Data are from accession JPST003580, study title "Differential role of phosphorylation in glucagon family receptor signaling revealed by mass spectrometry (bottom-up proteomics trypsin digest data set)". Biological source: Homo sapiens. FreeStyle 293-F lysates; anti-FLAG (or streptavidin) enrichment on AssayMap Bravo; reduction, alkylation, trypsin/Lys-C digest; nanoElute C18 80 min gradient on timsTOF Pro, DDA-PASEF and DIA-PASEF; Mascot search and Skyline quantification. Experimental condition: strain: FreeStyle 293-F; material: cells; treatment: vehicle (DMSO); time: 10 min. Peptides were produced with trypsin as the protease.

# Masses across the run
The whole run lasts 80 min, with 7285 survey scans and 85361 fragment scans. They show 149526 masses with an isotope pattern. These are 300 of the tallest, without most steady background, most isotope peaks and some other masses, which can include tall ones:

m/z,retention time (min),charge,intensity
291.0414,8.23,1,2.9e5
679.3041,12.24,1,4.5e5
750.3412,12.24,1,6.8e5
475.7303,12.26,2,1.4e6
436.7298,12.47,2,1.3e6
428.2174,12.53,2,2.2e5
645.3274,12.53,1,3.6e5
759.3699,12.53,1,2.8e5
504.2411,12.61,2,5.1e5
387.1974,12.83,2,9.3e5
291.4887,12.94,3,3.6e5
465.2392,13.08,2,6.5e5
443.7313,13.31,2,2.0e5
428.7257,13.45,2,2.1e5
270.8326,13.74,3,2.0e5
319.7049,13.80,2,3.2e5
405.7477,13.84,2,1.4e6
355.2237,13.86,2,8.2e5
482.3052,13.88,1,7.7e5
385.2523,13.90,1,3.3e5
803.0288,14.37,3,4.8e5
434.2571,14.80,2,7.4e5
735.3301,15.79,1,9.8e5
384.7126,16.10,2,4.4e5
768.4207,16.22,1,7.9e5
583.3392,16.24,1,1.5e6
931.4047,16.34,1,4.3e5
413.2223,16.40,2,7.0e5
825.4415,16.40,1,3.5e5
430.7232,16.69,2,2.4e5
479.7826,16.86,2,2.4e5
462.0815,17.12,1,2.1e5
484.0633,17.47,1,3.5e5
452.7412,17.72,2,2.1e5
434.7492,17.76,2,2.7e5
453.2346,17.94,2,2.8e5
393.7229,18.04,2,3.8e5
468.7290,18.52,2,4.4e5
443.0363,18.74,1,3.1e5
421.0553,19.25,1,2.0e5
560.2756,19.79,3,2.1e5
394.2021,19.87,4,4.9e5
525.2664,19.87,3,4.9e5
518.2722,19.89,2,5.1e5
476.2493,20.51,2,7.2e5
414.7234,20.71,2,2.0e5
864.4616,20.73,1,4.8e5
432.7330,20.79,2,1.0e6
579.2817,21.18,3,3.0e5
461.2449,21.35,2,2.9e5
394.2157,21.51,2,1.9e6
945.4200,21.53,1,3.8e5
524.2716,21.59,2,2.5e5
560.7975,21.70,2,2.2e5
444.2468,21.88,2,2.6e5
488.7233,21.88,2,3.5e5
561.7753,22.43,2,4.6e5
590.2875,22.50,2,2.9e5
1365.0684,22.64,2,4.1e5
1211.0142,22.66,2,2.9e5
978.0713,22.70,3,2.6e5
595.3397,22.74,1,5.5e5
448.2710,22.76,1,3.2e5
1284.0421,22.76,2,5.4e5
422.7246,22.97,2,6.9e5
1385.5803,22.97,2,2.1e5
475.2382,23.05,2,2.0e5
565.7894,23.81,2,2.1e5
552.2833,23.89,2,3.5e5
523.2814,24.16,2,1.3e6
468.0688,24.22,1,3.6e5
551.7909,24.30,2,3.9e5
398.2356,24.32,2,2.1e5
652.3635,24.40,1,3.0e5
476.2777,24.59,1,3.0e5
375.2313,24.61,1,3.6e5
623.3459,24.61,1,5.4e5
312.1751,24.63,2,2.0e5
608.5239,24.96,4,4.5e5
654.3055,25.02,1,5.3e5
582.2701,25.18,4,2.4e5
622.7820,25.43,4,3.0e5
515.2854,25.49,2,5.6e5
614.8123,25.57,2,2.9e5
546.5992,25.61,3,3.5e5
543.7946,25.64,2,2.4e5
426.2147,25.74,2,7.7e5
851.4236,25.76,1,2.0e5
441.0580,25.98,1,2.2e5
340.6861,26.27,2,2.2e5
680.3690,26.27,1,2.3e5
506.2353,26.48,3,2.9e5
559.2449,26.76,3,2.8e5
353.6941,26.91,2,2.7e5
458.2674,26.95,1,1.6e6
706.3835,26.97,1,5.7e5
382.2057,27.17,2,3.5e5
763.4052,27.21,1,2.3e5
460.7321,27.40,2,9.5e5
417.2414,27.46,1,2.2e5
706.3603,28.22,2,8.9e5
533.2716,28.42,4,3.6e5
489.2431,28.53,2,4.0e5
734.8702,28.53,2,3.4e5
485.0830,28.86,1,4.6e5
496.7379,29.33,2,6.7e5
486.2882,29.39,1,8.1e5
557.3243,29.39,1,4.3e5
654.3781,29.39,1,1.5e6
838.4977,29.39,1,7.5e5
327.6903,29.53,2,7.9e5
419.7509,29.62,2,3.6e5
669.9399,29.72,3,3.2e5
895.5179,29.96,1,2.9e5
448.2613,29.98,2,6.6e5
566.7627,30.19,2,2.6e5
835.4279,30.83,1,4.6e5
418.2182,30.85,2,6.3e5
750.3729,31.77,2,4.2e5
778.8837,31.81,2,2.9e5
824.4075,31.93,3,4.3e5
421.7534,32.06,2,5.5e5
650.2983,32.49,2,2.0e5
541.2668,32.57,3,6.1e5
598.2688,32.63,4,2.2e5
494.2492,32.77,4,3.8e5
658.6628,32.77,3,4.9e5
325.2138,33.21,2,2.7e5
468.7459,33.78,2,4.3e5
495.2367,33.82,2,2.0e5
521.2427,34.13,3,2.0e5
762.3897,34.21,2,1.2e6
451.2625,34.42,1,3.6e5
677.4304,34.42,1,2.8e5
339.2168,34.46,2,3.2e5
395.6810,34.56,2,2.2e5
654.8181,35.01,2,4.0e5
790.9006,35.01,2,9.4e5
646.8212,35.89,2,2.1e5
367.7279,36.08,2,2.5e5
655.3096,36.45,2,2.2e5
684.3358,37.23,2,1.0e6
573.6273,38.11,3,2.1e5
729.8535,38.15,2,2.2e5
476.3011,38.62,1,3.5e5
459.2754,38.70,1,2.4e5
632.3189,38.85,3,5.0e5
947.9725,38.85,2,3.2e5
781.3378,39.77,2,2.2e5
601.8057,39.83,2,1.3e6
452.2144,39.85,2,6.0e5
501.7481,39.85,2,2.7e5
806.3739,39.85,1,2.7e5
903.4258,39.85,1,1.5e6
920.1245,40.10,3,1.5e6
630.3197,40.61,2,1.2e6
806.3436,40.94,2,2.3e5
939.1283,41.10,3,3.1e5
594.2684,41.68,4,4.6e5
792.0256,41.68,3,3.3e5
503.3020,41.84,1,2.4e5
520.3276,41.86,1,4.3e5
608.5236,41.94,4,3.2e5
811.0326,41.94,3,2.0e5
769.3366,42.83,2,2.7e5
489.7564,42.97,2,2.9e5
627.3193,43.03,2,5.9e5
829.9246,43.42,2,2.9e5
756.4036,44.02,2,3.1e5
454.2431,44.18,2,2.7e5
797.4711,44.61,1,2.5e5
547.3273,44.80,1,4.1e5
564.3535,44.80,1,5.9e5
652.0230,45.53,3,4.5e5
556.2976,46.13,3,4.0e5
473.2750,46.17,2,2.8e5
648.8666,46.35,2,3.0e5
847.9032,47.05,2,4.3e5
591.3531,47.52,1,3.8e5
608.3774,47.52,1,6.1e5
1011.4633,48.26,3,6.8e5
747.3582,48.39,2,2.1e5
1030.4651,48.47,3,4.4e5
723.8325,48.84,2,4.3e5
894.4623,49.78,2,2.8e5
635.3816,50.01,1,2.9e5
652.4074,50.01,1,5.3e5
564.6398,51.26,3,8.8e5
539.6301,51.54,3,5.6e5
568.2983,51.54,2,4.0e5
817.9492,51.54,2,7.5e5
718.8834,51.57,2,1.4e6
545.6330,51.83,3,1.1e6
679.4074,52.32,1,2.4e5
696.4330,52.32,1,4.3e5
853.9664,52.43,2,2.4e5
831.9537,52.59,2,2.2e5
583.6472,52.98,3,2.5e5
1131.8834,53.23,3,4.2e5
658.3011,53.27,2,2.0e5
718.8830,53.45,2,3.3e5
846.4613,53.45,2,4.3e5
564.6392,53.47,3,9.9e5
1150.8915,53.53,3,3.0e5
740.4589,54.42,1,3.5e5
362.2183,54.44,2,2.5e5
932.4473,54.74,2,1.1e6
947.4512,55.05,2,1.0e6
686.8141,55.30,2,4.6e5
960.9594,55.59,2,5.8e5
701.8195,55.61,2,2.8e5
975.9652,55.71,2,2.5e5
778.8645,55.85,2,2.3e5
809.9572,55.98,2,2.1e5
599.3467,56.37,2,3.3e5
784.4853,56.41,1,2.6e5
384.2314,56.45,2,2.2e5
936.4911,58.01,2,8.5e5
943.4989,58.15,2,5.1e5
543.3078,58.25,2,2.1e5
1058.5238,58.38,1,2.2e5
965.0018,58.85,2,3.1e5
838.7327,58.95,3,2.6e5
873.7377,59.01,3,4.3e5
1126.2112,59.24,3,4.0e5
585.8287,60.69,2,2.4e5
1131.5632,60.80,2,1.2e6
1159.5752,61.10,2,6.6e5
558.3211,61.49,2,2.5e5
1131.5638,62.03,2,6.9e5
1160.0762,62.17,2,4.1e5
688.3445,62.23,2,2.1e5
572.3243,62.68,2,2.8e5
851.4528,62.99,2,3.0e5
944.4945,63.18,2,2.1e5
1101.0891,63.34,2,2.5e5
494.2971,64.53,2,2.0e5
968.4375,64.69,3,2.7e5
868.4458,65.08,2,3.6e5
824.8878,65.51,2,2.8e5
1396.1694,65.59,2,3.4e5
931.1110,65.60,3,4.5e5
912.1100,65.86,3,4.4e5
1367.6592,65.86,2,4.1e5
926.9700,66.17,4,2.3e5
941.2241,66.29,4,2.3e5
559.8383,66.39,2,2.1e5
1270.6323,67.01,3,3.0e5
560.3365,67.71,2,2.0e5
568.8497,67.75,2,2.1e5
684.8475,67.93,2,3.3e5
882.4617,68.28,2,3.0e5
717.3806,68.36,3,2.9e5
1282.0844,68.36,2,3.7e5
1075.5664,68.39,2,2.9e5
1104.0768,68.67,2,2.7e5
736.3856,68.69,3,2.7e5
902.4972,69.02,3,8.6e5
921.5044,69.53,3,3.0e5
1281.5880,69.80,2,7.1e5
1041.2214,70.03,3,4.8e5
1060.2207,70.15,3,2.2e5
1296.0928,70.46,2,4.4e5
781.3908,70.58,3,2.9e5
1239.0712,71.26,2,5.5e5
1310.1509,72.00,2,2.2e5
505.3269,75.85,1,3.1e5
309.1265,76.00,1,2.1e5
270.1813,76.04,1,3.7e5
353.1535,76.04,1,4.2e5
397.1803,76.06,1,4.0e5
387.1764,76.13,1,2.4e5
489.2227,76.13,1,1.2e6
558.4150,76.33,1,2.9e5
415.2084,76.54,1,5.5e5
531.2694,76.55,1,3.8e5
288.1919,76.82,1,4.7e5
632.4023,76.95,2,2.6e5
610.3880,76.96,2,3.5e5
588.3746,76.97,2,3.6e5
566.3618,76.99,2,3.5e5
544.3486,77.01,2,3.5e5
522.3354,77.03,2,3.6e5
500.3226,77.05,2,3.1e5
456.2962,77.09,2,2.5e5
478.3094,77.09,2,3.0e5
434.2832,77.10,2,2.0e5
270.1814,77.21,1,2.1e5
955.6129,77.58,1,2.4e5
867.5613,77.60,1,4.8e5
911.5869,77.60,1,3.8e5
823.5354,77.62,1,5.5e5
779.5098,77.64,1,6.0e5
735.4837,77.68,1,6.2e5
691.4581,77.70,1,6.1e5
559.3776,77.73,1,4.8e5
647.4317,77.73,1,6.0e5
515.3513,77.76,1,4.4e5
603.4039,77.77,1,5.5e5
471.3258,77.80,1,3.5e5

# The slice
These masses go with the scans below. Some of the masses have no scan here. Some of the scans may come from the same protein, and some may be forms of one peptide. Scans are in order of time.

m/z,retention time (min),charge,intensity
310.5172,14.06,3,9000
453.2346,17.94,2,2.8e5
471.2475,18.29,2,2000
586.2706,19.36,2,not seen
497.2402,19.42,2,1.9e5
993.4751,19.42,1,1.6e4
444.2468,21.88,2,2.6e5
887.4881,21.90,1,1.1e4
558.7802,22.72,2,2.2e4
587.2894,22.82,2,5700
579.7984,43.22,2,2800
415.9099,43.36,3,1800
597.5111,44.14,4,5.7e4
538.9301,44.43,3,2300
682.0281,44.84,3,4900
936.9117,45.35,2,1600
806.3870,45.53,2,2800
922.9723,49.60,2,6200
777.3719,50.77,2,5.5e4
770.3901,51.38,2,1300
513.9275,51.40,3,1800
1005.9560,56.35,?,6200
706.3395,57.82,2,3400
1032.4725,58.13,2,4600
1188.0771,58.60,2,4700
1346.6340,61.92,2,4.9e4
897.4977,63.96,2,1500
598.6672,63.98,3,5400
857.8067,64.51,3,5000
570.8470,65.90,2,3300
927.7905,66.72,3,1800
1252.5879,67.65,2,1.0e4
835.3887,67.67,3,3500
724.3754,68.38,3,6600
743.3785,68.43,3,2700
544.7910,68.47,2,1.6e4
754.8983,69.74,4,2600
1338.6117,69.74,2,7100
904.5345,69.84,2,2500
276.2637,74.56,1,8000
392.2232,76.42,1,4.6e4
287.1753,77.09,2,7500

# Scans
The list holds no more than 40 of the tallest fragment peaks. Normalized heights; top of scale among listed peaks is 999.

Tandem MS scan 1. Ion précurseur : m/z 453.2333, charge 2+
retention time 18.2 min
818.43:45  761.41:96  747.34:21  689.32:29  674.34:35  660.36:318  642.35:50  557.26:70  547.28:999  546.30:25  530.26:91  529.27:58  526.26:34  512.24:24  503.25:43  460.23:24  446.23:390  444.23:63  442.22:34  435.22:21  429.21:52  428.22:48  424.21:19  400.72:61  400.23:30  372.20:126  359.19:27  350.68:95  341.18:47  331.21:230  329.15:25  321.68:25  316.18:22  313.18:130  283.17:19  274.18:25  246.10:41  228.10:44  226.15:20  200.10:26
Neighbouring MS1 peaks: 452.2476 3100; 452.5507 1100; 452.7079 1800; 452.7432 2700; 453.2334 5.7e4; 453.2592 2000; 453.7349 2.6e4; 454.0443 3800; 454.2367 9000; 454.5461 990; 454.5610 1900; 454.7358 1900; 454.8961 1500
Best candidate: [Carbamidomethyl]-STLTGVDR (70%); other (30%)
Protein: Low-density lipoprotein receptor-related protein 2 (LRP2, P98164), if the peptide is right
Peak annotations: 446.23 = y4, 547.28 = y5, 660.36 = y6, 761.41 = y7, 246.10 = b2, 359.19 = b3, 460.23 = b4, 428.22 = y4-H2O, 429.21 = y4-NH3, 529.27 = y5-H2O, 642.35 = y6-H2O, 321.68 = y6-H2O^2+, 372.20 = y7-H2O^2+, 228.10 = b2-H2O, 341.18 = b3-H2O, 442.22 = b4-H2O, 444.23 = precursor-H2O^2+, 316.18 = int. TLT

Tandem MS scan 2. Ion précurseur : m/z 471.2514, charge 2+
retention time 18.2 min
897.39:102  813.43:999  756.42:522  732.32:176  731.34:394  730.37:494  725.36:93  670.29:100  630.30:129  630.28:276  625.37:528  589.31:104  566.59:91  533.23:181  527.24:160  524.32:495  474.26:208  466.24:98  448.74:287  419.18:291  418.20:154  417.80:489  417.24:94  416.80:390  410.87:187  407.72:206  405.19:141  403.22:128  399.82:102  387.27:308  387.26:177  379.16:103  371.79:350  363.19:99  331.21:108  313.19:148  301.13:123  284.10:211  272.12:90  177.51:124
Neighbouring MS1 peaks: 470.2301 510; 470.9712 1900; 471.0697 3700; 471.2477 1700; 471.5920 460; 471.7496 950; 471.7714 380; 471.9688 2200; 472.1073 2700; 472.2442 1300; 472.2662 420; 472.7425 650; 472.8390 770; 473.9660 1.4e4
Best candidate: [Carbamidomethyl]-AGMTHIVR (60%); other (40%)
Protein: Large ribosomal subunit protein uL3 (RPL3, P39023), if the peptide is right
Peak annotations: 387.27 = y3, 524.32 = y4, 625.37 = y5, 313.19 = y5^2+, 756.42 = y6, 813.43 = y7

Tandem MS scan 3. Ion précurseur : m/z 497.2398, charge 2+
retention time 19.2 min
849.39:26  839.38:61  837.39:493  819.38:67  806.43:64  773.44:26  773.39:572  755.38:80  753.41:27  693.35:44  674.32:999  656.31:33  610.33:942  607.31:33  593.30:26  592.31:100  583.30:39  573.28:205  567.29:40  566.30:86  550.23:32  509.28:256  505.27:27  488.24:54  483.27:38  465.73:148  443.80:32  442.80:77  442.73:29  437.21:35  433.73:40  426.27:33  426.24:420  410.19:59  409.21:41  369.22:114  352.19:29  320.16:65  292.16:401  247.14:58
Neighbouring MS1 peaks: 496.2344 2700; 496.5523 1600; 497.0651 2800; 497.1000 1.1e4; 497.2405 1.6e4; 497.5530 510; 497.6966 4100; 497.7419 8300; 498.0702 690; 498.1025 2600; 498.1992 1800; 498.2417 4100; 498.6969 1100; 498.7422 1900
Best candidate: [Carbamidomethyl]-VYTM[Oxidation]GPPR (85%); other (15%)
Peak annotations: 369.22 = y3, 426.24 = y4, 573.28 = y5, 674.32 = y6, 837.39 = y7, 320.16 = b2, 352.19 = y3-NH3, 409.21 = y4-NH3, 509.28 = y5-CH4SO, 610.33 = y6-CH4SO, 656.31 = y6-H2O, 773.39 = y7-CH4SO, 410.19 = y7-H2O^2+, 550.23 = b4-H2O, 292.16 = a2, 488.24 = precursor-H2O^2+

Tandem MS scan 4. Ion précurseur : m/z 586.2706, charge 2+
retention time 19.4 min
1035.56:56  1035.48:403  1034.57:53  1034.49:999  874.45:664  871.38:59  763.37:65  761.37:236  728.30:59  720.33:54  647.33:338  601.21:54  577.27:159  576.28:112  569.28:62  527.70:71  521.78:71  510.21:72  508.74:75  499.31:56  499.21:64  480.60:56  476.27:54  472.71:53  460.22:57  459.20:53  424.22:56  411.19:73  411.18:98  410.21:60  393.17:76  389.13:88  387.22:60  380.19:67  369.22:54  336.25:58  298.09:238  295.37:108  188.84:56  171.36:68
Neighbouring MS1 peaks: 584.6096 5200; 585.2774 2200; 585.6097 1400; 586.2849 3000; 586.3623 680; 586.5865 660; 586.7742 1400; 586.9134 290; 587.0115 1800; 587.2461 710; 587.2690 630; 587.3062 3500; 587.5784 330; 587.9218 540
Best candidate: HC[Carbamidomethyl]LNAC[Carbamidomethyl]IQR (99%)
Protein: Condensin-2 complex subunit G2 (NCAPG2, Q86XI2)
Peak annotations: 576.28 = y4, 647.33 = y5, 761.37 = y6, 874.45 = y7, 1034.49 = y8, 298.09 = b2, 411.18 = b3, 499.21 = b8^2+, 393.17 = b3-H2O, 577.27 = precursor-H2O^2+, 459.20 = int. C[Carbamidomethyl]LNA

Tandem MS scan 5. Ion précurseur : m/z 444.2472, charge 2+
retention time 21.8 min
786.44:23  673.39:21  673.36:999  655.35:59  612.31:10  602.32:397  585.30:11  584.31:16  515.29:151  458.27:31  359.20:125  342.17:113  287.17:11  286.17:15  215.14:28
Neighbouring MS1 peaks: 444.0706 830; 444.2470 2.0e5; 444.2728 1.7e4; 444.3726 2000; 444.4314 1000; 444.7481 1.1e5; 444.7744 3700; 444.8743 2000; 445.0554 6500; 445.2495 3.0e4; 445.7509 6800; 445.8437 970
Best candidate: TLASGVPSR (99%)
Peak annotations: 359.20 = y3, 458.27 = y4, 515.29 = y5, 602.32 = y6, 673.36 = y7, 786.44 = y8, 215.14 = b2, 286.17 = b3, 342.17 = y3-NH3, 584.31 = y6-H2O, 585.30 = y6-NH3, 655.35 = y7-H2O

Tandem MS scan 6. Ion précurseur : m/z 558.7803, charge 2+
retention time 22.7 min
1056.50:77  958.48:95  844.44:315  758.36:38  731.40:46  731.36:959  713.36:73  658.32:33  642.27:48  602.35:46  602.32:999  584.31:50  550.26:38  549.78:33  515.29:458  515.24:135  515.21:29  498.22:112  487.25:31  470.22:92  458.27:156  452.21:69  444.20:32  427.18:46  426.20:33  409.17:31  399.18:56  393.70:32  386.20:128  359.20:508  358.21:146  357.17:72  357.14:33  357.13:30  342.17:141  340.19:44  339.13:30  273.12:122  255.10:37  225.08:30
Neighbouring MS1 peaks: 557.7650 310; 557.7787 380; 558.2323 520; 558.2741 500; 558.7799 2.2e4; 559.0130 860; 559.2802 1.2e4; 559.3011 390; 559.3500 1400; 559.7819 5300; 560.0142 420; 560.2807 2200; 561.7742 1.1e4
Best candidate: GSQLEDQALR (90%)
Protein: Uncharacterized protein ZSWIM9 (ZSWIM9, Q86XI8)
Peak annotations: 602.32 = y5, 731.36 = y6, 844.44 = y7, 273.12 = b3, 386.20 = b4, 515.24 = b5, 584.31 = y5-H2O, 713.36 = y6-H2O, 357.17 = y6-H2O^2+, 255.10 = b3-H2O, 498.22 = b5-NH3, 358.21 = a4, 487.25 = a5, 549.78 = precursor-H2O^2+, 550.26 = precursor-NH3^2+

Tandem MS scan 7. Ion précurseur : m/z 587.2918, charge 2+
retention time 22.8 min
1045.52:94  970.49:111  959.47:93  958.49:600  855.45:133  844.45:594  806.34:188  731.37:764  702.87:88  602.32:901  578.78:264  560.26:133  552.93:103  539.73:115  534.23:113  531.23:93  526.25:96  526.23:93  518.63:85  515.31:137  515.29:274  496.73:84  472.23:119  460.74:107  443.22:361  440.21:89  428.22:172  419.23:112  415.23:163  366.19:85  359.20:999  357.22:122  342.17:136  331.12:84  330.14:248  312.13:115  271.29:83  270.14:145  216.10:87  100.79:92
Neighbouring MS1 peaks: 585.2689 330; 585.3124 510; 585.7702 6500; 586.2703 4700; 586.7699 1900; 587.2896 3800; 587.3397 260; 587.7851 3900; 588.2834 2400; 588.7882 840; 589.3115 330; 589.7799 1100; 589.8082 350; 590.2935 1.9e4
Best candidate: [Carbamidomethyl]-GSQLEDQALR (35%); other (65%)
Protein: Uncharacterized protein ZSWIM9 (ZSWIM9, Q86XI8), if the peptide is right
Peak annotations: 602.32 = y5, 731.37 = y6, 366.19 = y6^2+, 844.45 = y7, 330.14 = b3, 443.22 = b4, 312.13 = b3-H2O, 415.23 = a4, 578.78 = precursor-NH3^2+

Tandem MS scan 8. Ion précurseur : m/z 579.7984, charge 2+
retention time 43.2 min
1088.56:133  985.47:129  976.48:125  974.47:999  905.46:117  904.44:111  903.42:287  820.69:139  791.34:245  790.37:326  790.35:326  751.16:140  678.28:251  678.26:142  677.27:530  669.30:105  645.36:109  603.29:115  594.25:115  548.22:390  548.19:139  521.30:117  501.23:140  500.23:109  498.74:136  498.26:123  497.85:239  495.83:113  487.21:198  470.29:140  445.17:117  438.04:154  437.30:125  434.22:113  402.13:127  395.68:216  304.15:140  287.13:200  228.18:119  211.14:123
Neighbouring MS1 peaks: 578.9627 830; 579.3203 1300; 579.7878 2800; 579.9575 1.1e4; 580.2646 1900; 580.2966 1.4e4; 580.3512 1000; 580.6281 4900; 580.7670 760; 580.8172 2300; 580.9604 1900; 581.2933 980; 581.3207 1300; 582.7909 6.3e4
Best candidate: ALALLEDEER (90%)
Protein: Extended synaptotagmin-2 (ESYT2, A0FGR8)
Peak annotations: 304.15 = y2, 548.22 = y4, 677.27 = y5, 790.35 = y6, 395.68 = y6^2+, 903.42 = y7, 974.47 = y8, 287.13 = y2-NH3

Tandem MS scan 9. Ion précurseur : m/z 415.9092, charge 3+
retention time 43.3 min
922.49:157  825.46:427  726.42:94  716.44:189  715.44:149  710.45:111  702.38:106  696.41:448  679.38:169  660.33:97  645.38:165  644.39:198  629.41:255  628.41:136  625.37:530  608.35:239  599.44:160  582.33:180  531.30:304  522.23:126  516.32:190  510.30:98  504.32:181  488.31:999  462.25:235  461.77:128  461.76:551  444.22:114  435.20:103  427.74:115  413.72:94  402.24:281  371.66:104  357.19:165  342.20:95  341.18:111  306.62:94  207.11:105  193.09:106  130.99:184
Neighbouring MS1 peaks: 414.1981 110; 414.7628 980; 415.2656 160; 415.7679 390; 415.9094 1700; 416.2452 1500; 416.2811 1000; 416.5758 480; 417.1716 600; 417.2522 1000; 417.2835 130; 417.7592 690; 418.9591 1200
Best candidate: PLLPEAHSLIR (99%)
Protein: Gem-associated protein 2 (GEMIN2, O14893)
Peak annotations: 488.31 = y4, 625.37 = y5, 696.41 = y6, 825.46 = y7, 922.49 = y8, 461.76 = y8^2+, 608.35 = y5-NH3, 679.38 = y6-NH3

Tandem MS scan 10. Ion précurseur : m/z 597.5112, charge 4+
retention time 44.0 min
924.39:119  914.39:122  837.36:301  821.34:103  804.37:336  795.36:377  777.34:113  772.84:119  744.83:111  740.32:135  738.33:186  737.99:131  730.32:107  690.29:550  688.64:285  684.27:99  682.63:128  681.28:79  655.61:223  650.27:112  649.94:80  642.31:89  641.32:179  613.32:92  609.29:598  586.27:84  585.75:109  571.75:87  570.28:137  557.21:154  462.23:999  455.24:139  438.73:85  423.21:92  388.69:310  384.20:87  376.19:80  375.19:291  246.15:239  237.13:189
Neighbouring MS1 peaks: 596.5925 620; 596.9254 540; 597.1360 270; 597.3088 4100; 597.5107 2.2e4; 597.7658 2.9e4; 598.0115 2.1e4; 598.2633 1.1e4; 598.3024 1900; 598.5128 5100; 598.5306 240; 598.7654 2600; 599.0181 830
Best candidate: AFVHWYVGEGM[Carbamidomethyl]EEGEFSEAR (10%); AFVHWYVGE[Carbamidomethyl]GMEEGEFSEAR (10%); AFVHWYVGEGME[Carbamidomethyl]EGEFSEAR (10%); other (70%)
These differ only in where the modification sits.
Protein: Tubulin alpha-1B chain (TUBA1B, P68363) (or a close relative), if the peptide is right
Peak annotations (first sequence): 246.15 = y2, 375.19 = y3, 462.23 = y4, 609.29 = y5, 738.33 = y6, 795.36 = y7, 924.39 = y8, 455.24 = b4, 641.32 = b5, 804.37 = b6, 777.34 = y7-H2O, 613.32 = a5, 237.13 = int. VH, 384.20 = int. FVH, 570.28 = int. FVHW, 586.27 = int. VHWY

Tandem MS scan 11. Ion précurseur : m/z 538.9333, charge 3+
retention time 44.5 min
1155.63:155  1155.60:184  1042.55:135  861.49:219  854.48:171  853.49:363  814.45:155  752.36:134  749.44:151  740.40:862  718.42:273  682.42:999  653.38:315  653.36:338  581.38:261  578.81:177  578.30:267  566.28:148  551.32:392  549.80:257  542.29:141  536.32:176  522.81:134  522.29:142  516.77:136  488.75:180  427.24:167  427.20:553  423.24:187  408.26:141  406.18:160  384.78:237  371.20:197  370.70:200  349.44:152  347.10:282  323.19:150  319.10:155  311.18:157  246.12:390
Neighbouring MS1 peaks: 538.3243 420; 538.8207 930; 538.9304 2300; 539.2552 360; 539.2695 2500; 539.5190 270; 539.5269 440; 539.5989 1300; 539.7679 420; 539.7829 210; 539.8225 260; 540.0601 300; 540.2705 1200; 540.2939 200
Best candidate: GEC[Carbamidomethyl]LGGSTLSLLHDR (99%)
Protein: Gamma-tubulin complex component 2 (TUBGCP2, Q9BSJ2)
Peak annotations: 427.20 = y3, 653.38 = y5, 740.40 = y6, 370.70 = y6^2+, 853.49 = y7, 427.24 = y7^2+, 549.80 = y10^2+, 1155.60 = y11, 578.30 = y11^2+, 347.10 = b3, 522.29 = y4-H2O, 319.10 = a3

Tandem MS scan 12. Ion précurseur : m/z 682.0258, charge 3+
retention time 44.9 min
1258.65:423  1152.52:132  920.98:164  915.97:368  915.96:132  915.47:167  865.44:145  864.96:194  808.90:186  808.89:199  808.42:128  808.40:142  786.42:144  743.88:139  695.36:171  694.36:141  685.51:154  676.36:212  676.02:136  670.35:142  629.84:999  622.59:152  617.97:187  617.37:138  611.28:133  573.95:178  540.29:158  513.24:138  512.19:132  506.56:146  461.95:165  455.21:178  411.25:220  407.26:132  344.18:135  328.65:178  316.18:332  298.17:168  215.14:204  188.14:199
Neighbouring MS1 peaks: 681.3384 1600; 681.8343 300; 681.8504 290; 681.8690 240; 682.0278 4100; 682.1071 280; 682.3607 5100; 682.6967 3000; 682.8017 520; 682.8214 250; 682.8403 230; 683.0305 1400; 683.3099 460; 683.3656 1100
Best candidate: TITLEVEPSDTIE[Carbamidomethyl]NVKAK (15%); TITLEVEPSDTIENVK[Carbamidomethyl]AK (10%); TITLEVEPSD[Carbamidomethyl]TIENVKAK (10%); other (65%)
These differ only in where the modification sits.
Protein: Ubiquitin-ribosomal protein eS31 fusion protein (RPS27A, P62979) (or a close relative), if the peptide is right
Peak annotations (first sequence): 1258.65 = y11, 629.84 = y11^2+, 694.36 = y12^2+, 743.88 = y13^2+, 808.42 = y14^2+, 864.96 = y15^2+, 915.47 = y16^2+, 215.14 = b2, 316.18 = b3, 786.42 = b7, 298.17 = b3-H2O, 411.25 = b4-H2O, 540.29 = b5-H2O, 865.44 = b8-H2O, 676.02 = precursor-H2O^3+, 676.36 = precursor-NH3^3+, 344.18 = int. TLE, 455.21 = int. EVEP

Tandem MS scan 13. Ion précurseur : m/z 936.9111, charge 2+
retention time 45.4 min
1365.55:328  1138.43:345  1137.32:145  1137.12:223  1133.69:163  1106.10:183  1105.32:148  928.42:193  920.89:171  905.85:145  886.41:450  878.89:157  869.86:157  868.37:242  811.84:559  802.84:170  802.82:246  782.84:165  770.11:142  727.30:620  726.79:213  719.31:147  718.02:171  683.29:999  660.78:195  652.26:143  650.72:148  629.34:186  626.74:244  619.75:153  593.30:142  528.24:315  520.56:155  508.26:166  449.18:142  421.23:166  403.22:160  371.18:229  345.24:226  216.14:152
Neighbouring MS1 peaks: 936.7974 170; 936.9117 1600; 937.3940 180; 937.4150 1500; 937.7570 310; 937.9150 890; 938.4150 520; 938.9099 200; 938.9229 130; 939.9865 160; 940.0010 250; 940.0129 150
Best candidate: TPQNSADC[Carbamidomethyl]TYNLSSTLT (85%); other (15%)
Peak annotations: 421.23 = y4, 508.26 = y5, 528.24 = b5, 1138.43 = b10, 1365.55 = b12, 403.22 = y4-H2O, 928.42 = precursor-NH3^2+

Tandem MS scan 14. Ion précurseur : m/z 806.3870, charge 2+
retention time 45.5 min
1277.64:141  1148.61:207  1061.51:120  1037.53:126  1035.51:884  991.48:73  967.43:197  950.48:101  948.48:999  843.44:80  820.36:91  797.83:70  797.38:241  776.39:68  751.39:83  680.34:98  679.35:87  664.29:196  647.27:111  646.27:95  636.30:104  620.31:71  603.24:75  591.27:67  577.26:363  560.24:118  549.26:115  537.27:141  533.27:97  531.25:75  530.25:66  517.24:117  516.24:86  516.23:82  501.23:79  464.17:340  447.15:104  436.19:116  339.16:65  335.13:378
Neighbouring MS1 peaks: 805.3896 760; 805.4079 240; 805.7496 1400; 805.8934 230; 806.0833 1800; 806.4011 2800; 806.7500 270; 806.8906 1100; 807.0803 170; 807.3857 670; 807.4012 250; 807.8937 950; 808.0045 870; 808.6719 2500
Best candidate: NGYELSPTAAANFTR (90%)
Protein: Proteasome subunit beta type-2 (PSMB2, P49721)
Peak annotations: 537.27 = y4, 679.35 = y6, 948.48 = y9, 1035.51 = y10, 1148.61 = y11, 1277.64 = y12, 335.13 = b3, 464.17 = b4, 577.26 = b5, 664.29 = b6, 447.15 = b4-NH3, 560.24 = b5-NH3, 646.27 = b6-H2O, 647.27 = b6-NH3, 549.26 = a5, 636.30 = a6, 797.38 = precursor-H2O^2+

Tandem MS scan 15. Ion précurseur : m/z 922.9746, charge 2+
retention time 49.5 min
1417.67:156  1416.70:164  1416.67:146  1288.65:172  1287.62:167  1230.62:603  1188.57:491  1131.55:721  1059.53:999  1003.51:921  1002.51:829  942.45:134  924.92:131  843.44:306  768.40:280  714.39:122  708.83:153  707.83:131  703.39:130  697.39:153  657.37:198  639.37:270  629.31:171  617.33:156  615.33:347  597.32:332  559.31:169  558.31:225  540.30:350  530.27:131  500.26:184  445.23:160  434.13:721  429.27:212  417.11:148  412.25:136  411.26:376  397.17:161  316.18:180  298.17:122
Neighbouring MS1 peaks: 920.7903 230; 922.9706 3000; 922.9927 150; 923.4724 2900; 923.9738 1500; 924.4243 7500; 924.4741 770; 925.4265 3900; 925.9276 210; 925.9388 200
Best candidate: TITLEVE[Carbamidomethyl]PSDTIENVK (20%); TITLEVEPSD[Carbamidomethyl]TIENVK (10%); TITLE[Carbamidomethyl]VEPSDTIENVK (5%); other (65%)
These differ only in where the modification sits.
Protein: Ubiquitin-ribosomal protein eS31 fusion protein (RPS27A, P62979) (or a close relative), if the peptide is right
Peak annotations (first sequence): 703.39 = y6, 1002.51 = y9, 1188.57 = y10, 1287.62 = y11, 1416.70 = y12, 708.83 = y12^2+, 316.18 = b3, 429.27 = b4, 558.31 = b5, 657.37 = b6, 843.44 = b7, 411.26 = b4-H2O, 540.30 = b5-H2O, 639.37 = b6-H2O, 1003.51 = y9 isotope

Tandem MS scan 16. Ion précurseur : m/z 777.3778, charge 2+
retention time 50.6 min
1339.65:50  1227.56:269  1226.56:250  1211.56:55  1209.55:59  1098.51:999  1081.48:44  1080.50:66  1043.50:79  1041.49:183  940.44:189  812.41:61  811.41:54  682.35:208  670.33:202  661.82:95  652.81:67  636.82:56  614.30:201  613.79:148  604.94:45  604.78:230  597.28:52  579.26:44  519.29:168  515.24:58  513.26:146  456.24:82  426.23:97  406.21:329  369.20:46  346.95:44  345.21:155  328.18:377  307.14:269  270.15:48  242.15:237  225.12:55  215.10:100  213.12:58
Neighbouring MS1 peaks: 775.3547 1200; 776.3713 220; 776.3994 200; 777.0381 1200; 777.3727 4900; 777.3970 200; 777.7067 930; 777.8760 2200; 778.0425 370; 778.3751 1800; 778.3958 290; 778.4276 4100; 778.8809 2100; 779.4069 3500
Best candidate: DVLQGTEEYLVC[Carbamidomethyl]K (99%)
Peak annotations: 307.14 = y2, 406.21 = y3, 519.29 = y4, 682.35 = y5, 811.41 = y6, 940.44 = y7, 1041.49 = y8, 1098.51 = y9, 1226.56 = y10, 613.79 = y10^2+, 1339.65 = y11, 670.33 = y11^2+, 215.10 = b2, 328.18 = b3, 456.24 = b4, 513.26 = b5, 1080.50 = y9-H2O, 1081.48 = y9-NH3, 1209.55 = y10-NH3, 604.78 = y10-H2O^2+, 661.82 = y11-NH3^2+, 597.28 = b6-NH3, 242.15 = int. LQ, 1227.56 = y10 isotope

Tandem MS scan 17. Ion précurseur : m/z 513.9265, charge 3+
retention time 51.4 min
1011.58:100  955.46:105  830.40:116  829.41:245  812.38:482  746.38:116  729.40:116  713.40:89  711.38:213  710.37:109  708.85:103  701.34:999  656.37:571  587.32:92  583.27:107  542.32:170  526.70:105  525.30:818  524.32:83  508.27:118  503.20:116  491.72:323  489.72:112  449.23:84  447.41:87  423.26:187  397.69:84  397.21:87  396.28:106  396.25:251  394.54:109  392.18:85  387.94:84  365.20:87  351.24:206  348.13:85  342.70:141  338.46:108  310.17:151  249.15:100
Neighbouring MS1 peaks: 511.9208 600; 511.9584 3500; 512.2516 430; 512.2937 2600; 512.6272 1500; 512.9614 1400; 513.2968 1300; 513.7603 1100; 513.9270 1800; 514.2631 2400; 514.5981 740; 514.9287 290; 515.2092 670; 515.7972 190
Best candidate: KGPLEWQDYIYK (99%)
Protein: Gem-associated protein 6 (GEMIN6, Q8WXD5)
Peak annotations: 310.17 = y2, 423.26 = y3, 701.34 = y5, 829.41 = y6, 396.25 = b4, 525.30 = b5, 711.38 = b6, 812.38 = y6-NH3, 508.27 = b5-NH3, 392.18 = int. DYI, 397.21 = int. GPLE

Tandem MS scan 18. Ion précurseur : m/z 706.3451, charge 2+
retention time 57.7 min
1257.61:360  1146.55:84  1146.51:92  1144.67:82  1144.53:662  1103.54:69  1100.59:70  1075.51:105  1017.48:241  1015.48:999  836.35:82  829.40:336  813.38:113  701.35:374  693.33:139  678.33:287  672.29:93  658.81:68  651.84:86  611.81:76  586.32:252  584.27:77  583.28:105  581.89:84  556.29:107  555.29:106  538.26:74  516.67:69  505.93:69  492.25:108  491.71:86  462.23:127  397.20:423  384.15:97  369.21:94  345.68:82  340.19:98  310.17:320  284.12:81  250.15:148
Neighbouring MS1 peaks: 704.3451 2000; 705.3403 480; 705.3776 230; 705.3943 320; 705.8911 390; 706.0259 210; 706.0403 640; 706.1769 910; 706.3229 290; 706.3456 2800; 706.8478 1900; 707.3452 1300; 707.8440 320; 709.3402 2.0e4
Relative to scan 17, this peptide measures about 128.08 Da lighter. The peaks in common include that scan's y2, y5 and y6.
Best candidate: GPLEWQDYIYK (99%)
Protein: Gem-associated protein 6 (GEMIN6, Q8WXD5)
Peak annotations: 310.17 = y2, 586.32 = y4, 701.35 = y5, 829.40 = y6, 1015.48 = y7, 1144.53 = y8, 1257.61 = y9, 397.20 = b4, 583.28 = b5, 250.15 = b3-H2O, 693.33 = b6-H2O, 369.21 = a4, 555.29 = a5, 340.19 = int. PLE

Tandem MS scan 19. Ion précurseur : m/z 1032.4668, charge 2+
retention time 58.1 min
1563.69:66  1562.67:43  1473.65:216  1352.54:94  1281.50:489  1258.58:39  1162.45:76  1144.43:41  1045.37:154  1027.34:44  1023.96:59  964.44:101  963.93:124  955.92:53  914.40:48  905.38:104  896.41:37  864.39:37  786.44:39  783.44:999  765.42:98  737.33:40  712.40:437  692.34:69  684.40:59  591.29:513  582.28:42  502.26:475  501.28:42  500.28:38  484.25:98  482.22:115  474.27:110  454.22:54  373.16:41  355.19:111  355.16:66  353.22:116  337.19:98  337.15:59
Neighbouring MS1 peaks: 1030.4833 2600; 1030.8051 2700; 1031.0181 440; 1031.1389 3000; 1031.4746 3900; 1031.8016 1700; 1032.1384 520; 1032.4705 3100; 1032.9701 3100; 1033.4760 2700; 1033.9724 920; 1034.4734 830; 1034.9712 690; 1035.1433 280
Best candidate: APSVFPLAPC[Carbamidomethyl]C[Carbamidomethyl]GDTPSSTVT (90%)
Peak annotations: 591.29 = y6, 692.34 = y7, 864.39 = y9, 1281.50 = y12, 1352.54 = y13, 1562.67 = y15, 355.19 = b4, 502.26 = b5, 712.40 = b7, 783.44 = b8, 1473.65 = b14, 337.19 = b4-H2O, 484.25 = b5-H2O, 765.42 = b8-H2O, 474.27 = a5, 684.40 = a7, 1023.96 = precursor-NH3^2+, 1563.69 = y15 isotope

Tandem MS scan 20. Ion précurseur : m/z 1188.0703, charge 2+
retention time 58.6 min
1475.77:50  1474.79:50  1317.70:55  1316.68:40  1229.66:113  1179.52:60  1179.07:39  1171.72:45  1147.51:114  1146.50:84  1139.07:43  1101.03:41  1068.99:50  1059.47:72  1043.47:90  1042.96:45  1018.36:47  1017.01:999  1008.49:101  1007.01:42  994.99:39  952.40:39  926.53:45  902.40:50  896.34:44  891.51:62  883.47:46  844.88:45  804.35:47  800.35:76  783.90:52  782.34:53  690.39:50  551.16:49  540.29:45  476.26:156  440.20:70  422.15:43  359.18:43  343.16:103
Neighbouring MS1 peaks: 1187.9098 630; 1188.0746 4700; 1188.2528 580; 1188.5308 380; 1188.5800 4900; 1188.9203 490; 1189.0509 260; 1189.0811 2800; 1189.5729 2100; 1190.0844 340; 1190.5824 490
Best candidate: [Carbamidomethyl]-GEVPC[Carbamidomethyl]TVTSASPLEEATLSELK (35%); other (65%)
Protein: ATP synthase peripheral stalk subunit OSCP, mitochondrial (ATP5PO, P48047), if the peptide is right
Peak annotations: 476.26 = y4, 1316.68 = y12, 1017.01 = y19^2+, 343.16 = b3, 800.35 = b7, 1059.47 = b10, 1146.50 = b11, 1008.49 = y19-NH3^2+, 782.34 = b7-H2O, 1179.07 = precursor-H2O^2+, 1147.51 = b11 isotope

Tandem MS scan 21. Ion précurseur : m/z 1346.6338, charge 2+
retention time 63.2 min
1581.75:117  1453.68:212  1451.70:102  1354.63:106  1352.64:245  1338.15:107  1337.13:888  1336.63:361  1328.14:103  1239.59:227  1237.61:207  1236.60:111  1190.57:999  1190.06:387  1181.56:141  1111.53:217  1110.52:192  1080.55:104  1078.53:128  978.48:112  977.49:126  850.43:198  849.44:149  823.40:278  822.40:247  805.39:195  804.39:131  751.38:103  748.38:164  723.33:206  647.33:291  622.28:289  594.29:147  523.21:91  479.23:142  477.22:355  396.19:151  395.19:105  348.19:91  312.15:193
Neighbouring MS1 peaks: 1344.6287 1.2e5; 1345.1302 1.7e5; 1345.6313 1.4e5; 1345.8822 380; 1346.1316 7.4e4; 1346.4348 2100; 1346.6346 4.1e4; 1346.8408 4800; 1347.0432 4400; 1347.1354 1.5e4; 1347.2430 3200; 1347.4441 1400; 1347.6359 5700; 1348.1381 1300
Best candidate: IAC[Carbamidomethyl]QNPGKQNQTTSAVSTPASSETSK (60%); other (40%)
Protein: E3 SUMO-protein ligase RanBP2 (RANBP2, P49792), if the peptide is right
Peak annotations: 1352.64 = y14, 1453.68 = y15, 1581.75 = y16, 1110.52 = y22^2+, 1111.53 = b10, 1239.59 = b11, 723.33 = b7-H2O, 1338.15 = precursor-NH3^2+

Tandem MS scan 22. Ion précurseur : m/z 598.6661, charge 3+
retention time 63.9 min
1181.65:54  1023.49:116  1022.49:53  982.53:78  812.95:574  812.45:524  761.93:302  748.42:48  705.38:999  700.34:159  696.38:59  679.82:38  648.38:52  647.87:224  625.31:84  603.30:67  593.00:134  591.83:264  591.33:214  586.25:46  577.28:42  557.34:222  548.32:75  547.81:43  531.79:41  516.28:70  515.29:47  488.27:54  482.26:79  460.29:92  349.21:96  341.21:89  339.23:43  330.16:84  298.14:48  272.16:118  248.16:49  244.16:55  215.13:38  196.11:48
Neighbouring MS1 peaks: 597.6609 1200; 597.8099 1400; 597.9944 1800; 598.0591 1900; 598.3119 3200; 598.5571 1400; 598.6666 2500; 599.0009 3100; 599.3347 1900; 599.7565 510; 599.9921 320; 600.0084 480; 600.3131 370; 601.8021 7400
Best candidate: GITIDISLWK[Trimethyl]FETTK (85%); other (15%)
Protein: Elongation factor 1-alpha 2 (EEF1A2, Q05639)
Peak annotations: 248.16 = y2, 349.21 = y3, 625.31 = y5, 547.81 = y8^2+, 1181.65 = y9, 591.33 = y9^2+, 647.87 = y10^2+, 705.38 = y11^2+, 761.93 = y12^2+, 812.45 = y13^2+, 272.16 = b3, 696.38 = y11-H2O^2+, 482.26 = b5-H2O, 244.16 = a3, 593.00 = precursor-NH3^3+, 330.16 = int. TID, 557.34 = int. SLWK[Trimethyl], 591.83 = y9^2+ isotope, 812.95 = y13^2+ isotope

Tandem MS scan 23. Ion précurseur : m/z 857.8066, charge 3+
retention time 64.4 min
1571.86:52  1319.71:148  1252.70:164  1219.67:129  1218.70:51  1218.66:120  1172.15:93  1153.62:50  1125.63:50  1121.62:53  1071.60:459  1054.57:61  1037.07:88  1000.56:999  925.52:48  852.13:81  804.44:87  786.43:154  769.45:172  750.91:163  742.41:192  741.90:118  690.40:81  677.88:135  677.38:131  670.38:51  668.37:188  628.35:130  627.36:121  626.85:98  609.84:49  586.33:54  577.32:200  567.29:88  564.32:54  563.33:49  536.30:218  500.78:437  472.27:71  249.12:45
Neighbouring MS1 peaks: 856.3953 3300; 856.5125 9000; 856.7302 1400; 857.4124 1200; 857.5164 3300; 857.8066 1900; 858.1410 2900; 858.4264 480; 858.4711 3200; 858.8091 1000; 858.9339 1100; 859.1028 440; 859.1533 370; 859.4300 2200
Best candidate: VETGILRPGMVVTFAPVNITTEVK (99%)
Protein: Elongation factor 1-alpha 2 (EEF1A2, Q05639)
Peak annotations: 577.32 = y5, 690.40 = y6, 804.44 = y7, 1000.56 = y9, 500.78 = y9^2+, 1071.60 = y10, 536.30 = y10^2+, 1218.66 = y11, 1319.71 = y12, 1121.62 = y21^2+, 1172.15 = y22^2+, 769.45 = b7, 1054.57 = b10, 1252.70 = b12, 626.85 = b12^2+, 677.38 = b13^2+, 750.91 = b14^2+, 1571.86 = b15, 786.43 = b15^2+, 668.37 = b13-H2O^2+, 741.90 = b14-H2O^2+, 852.13 = precursor-NH3^3+, 249.12 = int. TF, 627.36 = b12^2+ isotope, 677.88 = b13^2+ isotope, 1219.67 = y11 isotope

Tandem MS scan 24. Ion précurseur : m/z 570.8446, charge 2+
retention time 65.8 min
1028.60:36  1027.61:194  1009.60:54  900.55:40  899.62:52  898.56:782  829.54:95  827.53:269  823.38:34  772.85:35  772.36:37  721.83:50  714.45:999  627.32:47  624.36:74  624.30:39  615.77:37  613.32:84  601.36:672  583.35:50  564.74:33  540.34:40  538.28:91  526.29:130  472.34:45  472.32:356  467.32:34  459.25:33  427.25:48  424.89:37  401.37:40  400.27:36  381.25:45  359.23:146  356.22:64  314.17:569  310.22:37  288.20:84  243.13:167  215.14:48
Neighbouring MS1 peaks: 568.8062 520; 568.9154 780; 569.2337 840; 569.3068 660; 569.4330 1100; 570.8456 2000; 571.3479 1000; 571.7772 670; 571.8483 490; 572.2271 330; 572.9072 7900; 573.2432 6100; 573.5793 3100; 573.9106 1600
Best candidate: LEALLELALR (99%)
Protein: Gamma-tubulin complex component 2 (TUBGCP2, Q9BSJ2)
Peak annotations: 288.20 = y2, 359.23 = y3, 472.32 = y4, 601.36 = y5, 714.45 = y6, 827.53 = y7, 898.56 = y8, 1027.61 = y9, 243.13 = b2, 314.17 = b3, 427.25 = b4, 540.34 = b5, 583.35 = y5-H2O, 1009.60 = y9-H2O, 215.14 = a2, 356.22 = int. LLE

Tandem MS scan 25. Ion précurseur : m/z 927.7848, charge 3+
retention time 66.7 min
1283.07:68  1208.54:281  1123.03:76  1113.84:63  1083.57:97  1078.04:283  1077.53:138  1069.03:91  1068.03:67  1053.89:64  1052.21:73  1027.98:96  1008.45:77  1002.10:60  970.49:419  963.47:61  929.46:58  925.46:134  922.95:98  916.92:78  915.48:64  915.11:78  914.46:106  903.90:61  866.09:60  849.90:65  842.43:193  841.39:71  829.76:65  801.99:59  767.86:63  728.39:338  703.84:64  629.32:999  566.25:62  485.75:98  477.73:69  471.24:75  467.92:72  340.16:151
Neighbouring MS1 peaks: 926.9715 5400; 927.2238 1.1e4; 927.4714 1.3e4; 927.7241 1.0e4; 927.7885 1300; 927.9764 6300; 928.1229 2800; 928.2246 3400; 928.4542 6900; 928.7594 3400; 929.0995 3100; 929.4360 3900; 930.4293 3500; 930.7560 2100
Best candidate: [Carbamidomethyl]-EKPYFPIPEEYTFIQNVPLEDR (30%); other (70%)
Protein: Heterogeneous nuclear ribonucleoprotein U (HNRNPU, Q00839), if the peptide is right
Peak annotations: 629.32 = y5, 728.39 = y6, 842.43 = y7, 970.49 = y8, 485.75 = y8^2+, 1083.57 = y9, 849.90 = b13^2+, 916.92 = y15-NH3^2+, 914.46 = b7-H2O, 767.86 = b12-NH3^2+, 1068.03 = b17-H2O^2+

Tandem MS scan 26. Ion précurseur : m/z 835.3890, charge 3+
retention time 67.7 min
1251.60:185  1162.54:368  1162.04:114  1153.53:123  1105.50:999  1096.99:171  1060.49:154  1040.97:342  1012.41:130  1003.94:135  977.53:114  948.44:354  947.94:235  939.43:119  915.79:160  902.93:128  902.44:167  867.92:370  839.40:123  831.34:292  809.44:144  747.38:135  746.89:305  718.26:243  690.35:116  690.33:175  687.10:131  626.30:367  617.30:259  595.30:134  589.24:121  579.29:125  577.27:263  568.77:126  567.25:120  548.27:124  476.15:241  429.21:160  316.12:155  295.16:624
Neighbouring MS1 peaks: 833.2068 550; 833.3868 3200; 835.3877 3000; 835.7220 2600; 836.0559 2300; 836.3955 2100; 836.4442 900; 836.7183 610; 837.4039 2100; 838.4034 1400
Best candidate: EC[Carbamidomethyl]ISIHVGQAGVQIGNAC[Carbamidomethyl]WELY (90%)
Protein: Tubulin alpha-1B chain (TUBA1B, P68363) (or a close relative)
Peak annotations: 295.16 = y2, 1012.41 = y8, 839.40 = b7, 548.27 = b10^2+, 1251.60 = b12, 626.30 = b12^2+, 690.33 = b13^2+, 867.92 = b17^2+, 947.94 = b18^2+, 1040.97 = b19^2+, 1105.50 = b20^2+, 1162.04 = b21^2+, 617.30 = b12-H2O^2+, 939.43 = b18-NH3^2+, 1096.99 = b20-NH3^2+, 1153.53 = b21-NH3^2+, 429.21 = int. WEL, 476.15 = int. C[Carbamidomethyl]WE, 589.24 = int. C[Carbamidomethyl]WEL, 948.44 = b18^2+ isotope

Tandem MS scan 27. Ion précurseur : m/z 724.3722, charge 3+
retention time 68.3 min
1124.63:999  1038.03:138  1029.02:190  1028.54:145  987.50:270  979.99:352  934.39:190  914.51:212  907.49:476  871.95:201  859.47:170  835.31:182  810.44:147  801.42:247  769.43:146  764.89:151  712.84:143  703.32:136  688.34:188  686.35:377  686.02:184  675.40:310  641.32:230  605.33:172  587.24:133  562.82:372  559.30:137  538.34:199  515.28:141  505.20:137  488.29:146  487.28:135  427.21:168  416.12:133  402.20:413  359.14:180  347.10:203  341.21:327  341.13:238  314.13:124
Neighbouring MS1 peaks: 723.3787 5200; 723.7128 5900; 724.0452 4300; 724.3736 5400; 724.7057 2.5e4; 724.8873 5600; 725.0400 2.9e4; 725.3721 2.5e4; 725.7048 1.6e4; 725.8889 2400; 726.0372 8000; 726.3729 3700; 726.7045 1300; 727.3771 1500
Best candidate: AC[Carbamidomethyl]DSVTSNVLPLLLEQFHK (99%)
Protein: MMS19 nucleotide excision repair protein homolog (MMS19, Q96T76)
Peak annotations: 559.30 = y4, 688.34 = y5, 801.42 = y6, 914.51 = y7, 1124.63 = y9, 562.82 = y9^2+, 769.43 = y13^2+, 347.10 = b3, 835.31 = b8, 934.39 = b9, 416.12 = b4-H2O, 402.20 = int. VTSN

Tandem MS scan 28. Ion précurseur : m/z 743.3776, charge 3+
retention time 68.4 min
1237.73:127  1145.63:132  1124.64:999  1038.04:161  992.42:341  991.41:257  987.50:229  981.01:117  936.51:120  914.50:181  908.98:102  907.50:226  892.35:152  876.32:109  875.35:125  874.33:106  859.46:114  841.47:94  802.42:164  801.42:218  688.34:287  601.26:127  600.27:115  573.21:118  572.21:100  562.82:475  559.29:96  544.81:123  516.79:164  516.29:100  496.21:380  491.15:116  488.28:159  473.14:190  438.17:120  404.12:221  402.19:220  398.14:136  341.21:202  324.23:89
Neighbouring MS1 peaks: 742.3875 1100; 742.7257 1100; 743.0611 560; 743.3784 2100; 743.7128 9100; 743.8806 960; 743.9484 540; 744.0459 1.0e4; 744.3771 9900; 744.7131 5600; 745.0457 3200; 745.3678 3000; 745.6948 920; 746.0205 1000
Against scan 27, this peptide measures about 57.02 Da heavier. The peaks in common include that scan's y4, y5, y6, y7, y9 and y9^2+. Shifted by that mass: scan 27's b3 to 404.12, b8 to 892.35, b9 to 991.41.
Best candidate: [Carbamidomethyl]-AC[Carbamidomethyl]DSVTSNVLPLLLEQFHK (75%); other (25%)
Protein: MMS19 nucleotide excision repair protein homolog (MMS19, Q96T76), if the peptide is right
Peak annotations: 559.29 = y4, 688.34 = y5, 801.42 = y6, 914.50 = y7, 1124.64 = y9, 562.82 = y9^2+, 1237.73 = y10, 404.12 = b3, 491.15 = b4, 892.35 = b8, 991.41 = b9, 473.14 = b4-H2O, 572.21 = b5-H2O, 874.33 = b8-H2O, 324.23 = int. LPL

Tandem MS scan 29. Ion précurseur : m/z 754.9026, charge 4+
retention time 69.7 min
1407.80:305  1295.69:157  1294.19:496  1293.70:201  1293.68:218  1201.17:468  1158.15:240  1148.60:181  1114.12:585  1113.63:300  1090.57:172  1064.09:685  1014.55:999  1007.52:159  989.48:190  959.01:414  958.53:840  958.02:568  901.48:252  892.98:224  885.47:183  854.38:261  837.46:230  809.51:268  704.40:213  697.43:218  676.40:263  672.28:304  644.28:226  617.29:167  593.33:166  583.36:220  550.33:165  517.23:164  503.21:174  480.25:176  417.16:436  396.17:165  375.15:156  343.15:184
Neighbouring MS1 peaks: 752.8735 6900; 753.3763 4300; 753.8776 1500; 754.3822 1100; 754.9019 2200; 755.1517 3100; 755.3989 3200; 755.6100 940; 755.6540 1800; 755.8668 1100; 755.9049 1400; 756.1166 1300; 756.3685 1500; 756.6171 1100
Best candidate: TVTEGESSVVLLQEHPC[Carbamidomethyl]LVELLSHVLK (90%)
Protein: Integrator complex assembly factor BRAT1 (BRAT1, Q6PJG6)
Peak annotations: 583.36 = y5, 809.51 = y7, 1407.80 = y12, 704.40 = y12^2+, 837.46 = y14^2+, 901.48 = y15^2+, 958.02 = y16^2+, 1014.55 = y17^2+, 1064.09 = y18^2+, 1113.63 = y19^2+, 1293.70 = y23^2+, 989.48 = b10, 892.98 = y15-NH3^2+, 958.53 = y16^2+ isotope, 1114.12 = y19^2+ isotope

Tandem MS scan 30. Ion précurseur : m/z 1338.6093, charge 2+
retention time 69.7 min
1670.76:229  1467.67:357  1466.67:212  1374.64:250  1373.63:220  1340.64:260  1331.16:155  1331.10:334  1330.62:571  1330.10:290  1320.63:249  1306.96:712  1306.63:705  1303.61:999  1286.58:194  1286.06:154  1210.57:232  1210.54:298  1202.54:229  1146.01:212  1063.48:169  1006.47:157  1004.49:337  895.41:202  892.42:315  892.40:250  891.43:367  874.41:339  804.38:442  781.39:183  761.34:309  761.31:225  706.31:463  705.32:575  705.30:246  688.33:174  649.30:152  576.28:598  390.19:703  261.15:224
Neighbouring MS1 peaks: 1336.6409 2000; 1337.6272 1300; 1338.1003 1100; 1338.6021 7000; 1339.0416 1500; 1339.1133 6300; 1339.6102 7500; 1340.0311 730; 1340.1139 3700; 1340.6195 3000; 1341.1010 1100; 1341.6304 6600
Best candidate: SVSLTC[Carbamidomethyl]MINGFYPSDISVEWEKN (99%)
Peak annotations: 261.15 = y2, 390.19 = y3, 576.28 = y4, 705.32 = y5, 804.38 = y6, 891.43 = y7, 1004.49 = y8, 1303.61 = y11, 1466.67 = y12, 1670.76 = y14, 892.42 = b8, 1006.47 = b9, 1063.48 = b10, 1210.57 = b11, 1373.63 = b12, 1286.58 = y11-NH3, 761.34 = b7-H2O, 874.41 = b8-H2O, 1330.10 = precursor-NH3^2+, 1374.64 = b12 isotope, 1467.67 = y12 isotope

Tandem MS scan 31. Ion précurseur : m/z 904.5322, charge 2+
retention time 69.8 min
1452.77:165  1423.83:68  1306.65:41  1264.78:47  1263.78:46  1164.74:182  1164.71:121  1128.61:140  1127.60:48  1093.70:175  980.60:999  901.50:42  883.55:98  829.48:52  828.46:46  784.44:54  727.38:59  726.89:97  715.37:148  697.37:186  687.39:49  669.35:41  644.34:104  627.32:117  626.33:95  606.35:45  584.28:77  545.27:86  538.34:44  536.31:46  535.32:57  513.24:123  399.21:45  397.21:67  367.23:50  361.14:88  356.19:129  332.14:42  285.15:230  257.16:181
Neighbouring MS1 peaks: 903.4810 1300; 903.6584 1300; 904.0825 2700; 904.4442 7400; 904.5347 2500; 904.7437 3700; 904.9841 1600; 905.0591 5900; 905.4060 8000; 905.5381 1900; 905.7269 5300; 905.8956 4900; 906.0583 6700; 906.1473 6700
Best candidate: ALSLC[Carbamidomethyl]VALPPGLAVSVLK (90%)
Protein: MMS19 nucleotide excision repair protein homolog (MMS19, Q96T76)
Peak annotations: 883.55 = y9, 980.60 = y10, 1093.70 = y11, 1164.74 = y12, 1263.78 = y13, 1423.83 = y14, 545.27 = b5, 644.34 = b6, 715.37 = b7, 828.46 = b8, 538.34 = y11-H2O^2+, 367.23 = b4-H2O, 626.33 = b6-H2O, 697.37 = b7-H2O, 687.39 = a7, 535.32 = int. PPGLAV, 1264.78 = y13 isotope

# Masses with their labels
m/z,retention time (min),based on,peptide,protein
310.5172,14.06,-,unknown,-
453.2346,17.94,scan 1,[Carbamidomethyl]-STLTGVDR (uncertain),"LRP2, if the peptide is right"
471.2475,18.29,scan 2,[Carbamidomethyl]-AGMTHIVR (uncertain),"RPL3, if the peptide is right"
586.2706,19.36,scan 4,HC[Carbamidomethyl]LNAC[Carbamidomethyl]IQR,NCAPG2
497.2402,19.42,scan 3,[Carbamidomethyl]-VYTM[Oxidation]GPPR,-
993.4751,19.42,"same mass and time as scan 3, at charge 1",[Carbamidomethyl]-VYTM[Oxidation]GPPR,-
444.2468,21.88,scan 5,TLASGVPSR,-
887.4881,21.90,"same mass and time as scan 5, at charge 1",TLASGVPSR,-
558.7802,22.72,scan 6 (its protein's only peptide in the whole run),GSQLEDQALR,ZSWIM9 (rests on one peptide)
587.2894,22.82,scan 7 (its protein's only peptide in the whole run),[Carbamidomethyl]-GSQLEDQALR (only a guess),"ZSWIM9, if the peptide is right (rests on one peptide)"
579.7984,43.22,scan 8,ALALLEDEER,ESYT2
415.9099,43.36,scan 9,PLLPEAHSLIR,GEMIN2
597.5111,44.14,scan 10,AFVHWYVGEGM[Carbamidomethyl]EEGEFSEAR (only a guess),"TUBA1B (or a close relative), if the peptide is right"
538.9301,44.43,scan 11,GEC[Carbamidomethyl]LGGSTLSLLHDR,TUBGCP2
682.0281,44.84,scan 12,TITLEVEPSDTIE[Carbamidomethyl]NVKAK (only a guess),"RPS27A (or a close relative), if the peptide is right"
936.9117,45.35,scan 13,TPQNSADC[Carbamidomethyl]TYNLSSTLT,-
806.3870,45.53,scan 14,NGYELSPTAAANFTR,PSMB2
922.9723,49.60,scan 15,TITLEVE[Carbamidomethyl]PSDTIENVK (only a guess),"RPS27A (or a close relative), if the peptide is right"
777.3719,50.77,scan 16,DVLQGTEEYLVC[Carbamidomethyl]K,-
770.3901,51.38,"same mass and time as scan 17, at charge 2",KGPLEWQDYIYK,GEMIN6
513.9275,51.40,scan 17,KGPLEWQDYIYK,GEMIN6
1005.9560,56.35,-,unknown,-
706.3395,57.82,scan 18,GPLEWQDYIYK,GEMIN6
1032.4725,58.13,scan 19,APSVFPLAPC[Carbamidomethyl]C[Carbamidomethyl]GDTPSSTVT,-
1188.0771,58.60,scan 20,[Carbamidomethyl]-GEVPC[Carbamidomethyl]TVTSASPLEEATLSELK (only a guess),"ATP5PO, if the peptide is right"
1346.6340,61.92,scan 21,IAC[Carbamidomethyl]QNPGKQNQTTSAVSTPASSETSK (uncertain),"RANBP2, if the peptide is right"
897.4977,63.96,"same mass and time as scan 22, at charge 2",GITIDISLWK[Trimethyl]FETTK,EEF1A2
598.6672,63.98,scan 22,GITIDISLWK[Trimethyl]FETTK,EEF1A2
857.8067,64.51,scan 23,VETGILRPGMVVTFAPVNITTEVK,EEF1A2
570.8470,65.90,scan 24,LEALLELALR,TUBGCP2
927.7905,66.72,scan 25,[Carbamidomethyl]-EKPYFPIPEEYTFIQNVPLEDR (only a guess),"HNRNPU, if the peptide is right"
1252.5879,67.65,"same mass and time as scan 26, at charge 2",EC[Carbamidomethyl]ISIHVGQAGVQIGNAC[Carbamidomethyl]WELY,TUBA1B (or a close relative)
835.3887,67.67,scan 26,EC[Carbamidomethyl]ISIHVGQAGVQIGNAC[Carbamidomethyl]WELY,TUBA1B (or a close relative)
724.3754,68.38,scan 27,AC[Carbamidomethyl]DSVTSNVLPLLLEQFHK,MMS19
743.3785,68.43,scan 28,[Carbamidomethyl]-AC[Carbamidomethyl]DSVTSNVLPLLLEQFHK (uncertain),"MMS19, if the peptide is right"
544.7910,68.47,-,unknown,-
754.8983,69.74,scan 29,TVTEGESSVVLLQEHPC[Carbamidomethyl]LVELLSHVLK,BRAT1
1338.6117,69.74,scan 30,SVSLTC[Carbamidomethyl]MINGFYPSDISVEWEKN,-
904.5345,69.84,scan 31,ALSLC[Carbamidomethyl]VALPPGLAVSVLK,MMS19
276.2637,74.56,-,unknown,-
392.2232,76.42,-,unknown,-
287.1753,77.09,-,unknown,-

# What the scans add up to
- Scans 11 and 24: 2 peptides of Gamma-tubulin complex component 2 (TUBGCP2, Q9BSJ2). These scans cover residues 348-362 and 551-560 of its 902 residues.
- Scans 17 and 18: 2 peptides of Gem-associated protein 6 (GEMIN6, Q8WXD5). These scans cover residues 7-18 of its 167 residues.
- Scans 22 and 23: 2 peptides of Elongation factor 1-alpha 2 (EEF1A2, Q05639). These scans cover residues 70-84 and 267-290 of its 463 residues.
- Scans 27 and 31: 2 peptides of MMS19 nucleotide excision repair protein homolog (MMS19, Q96T76). These scans cover residues 115-132 and 385-403 of its 1030 residues. Scan 28 may belong here too.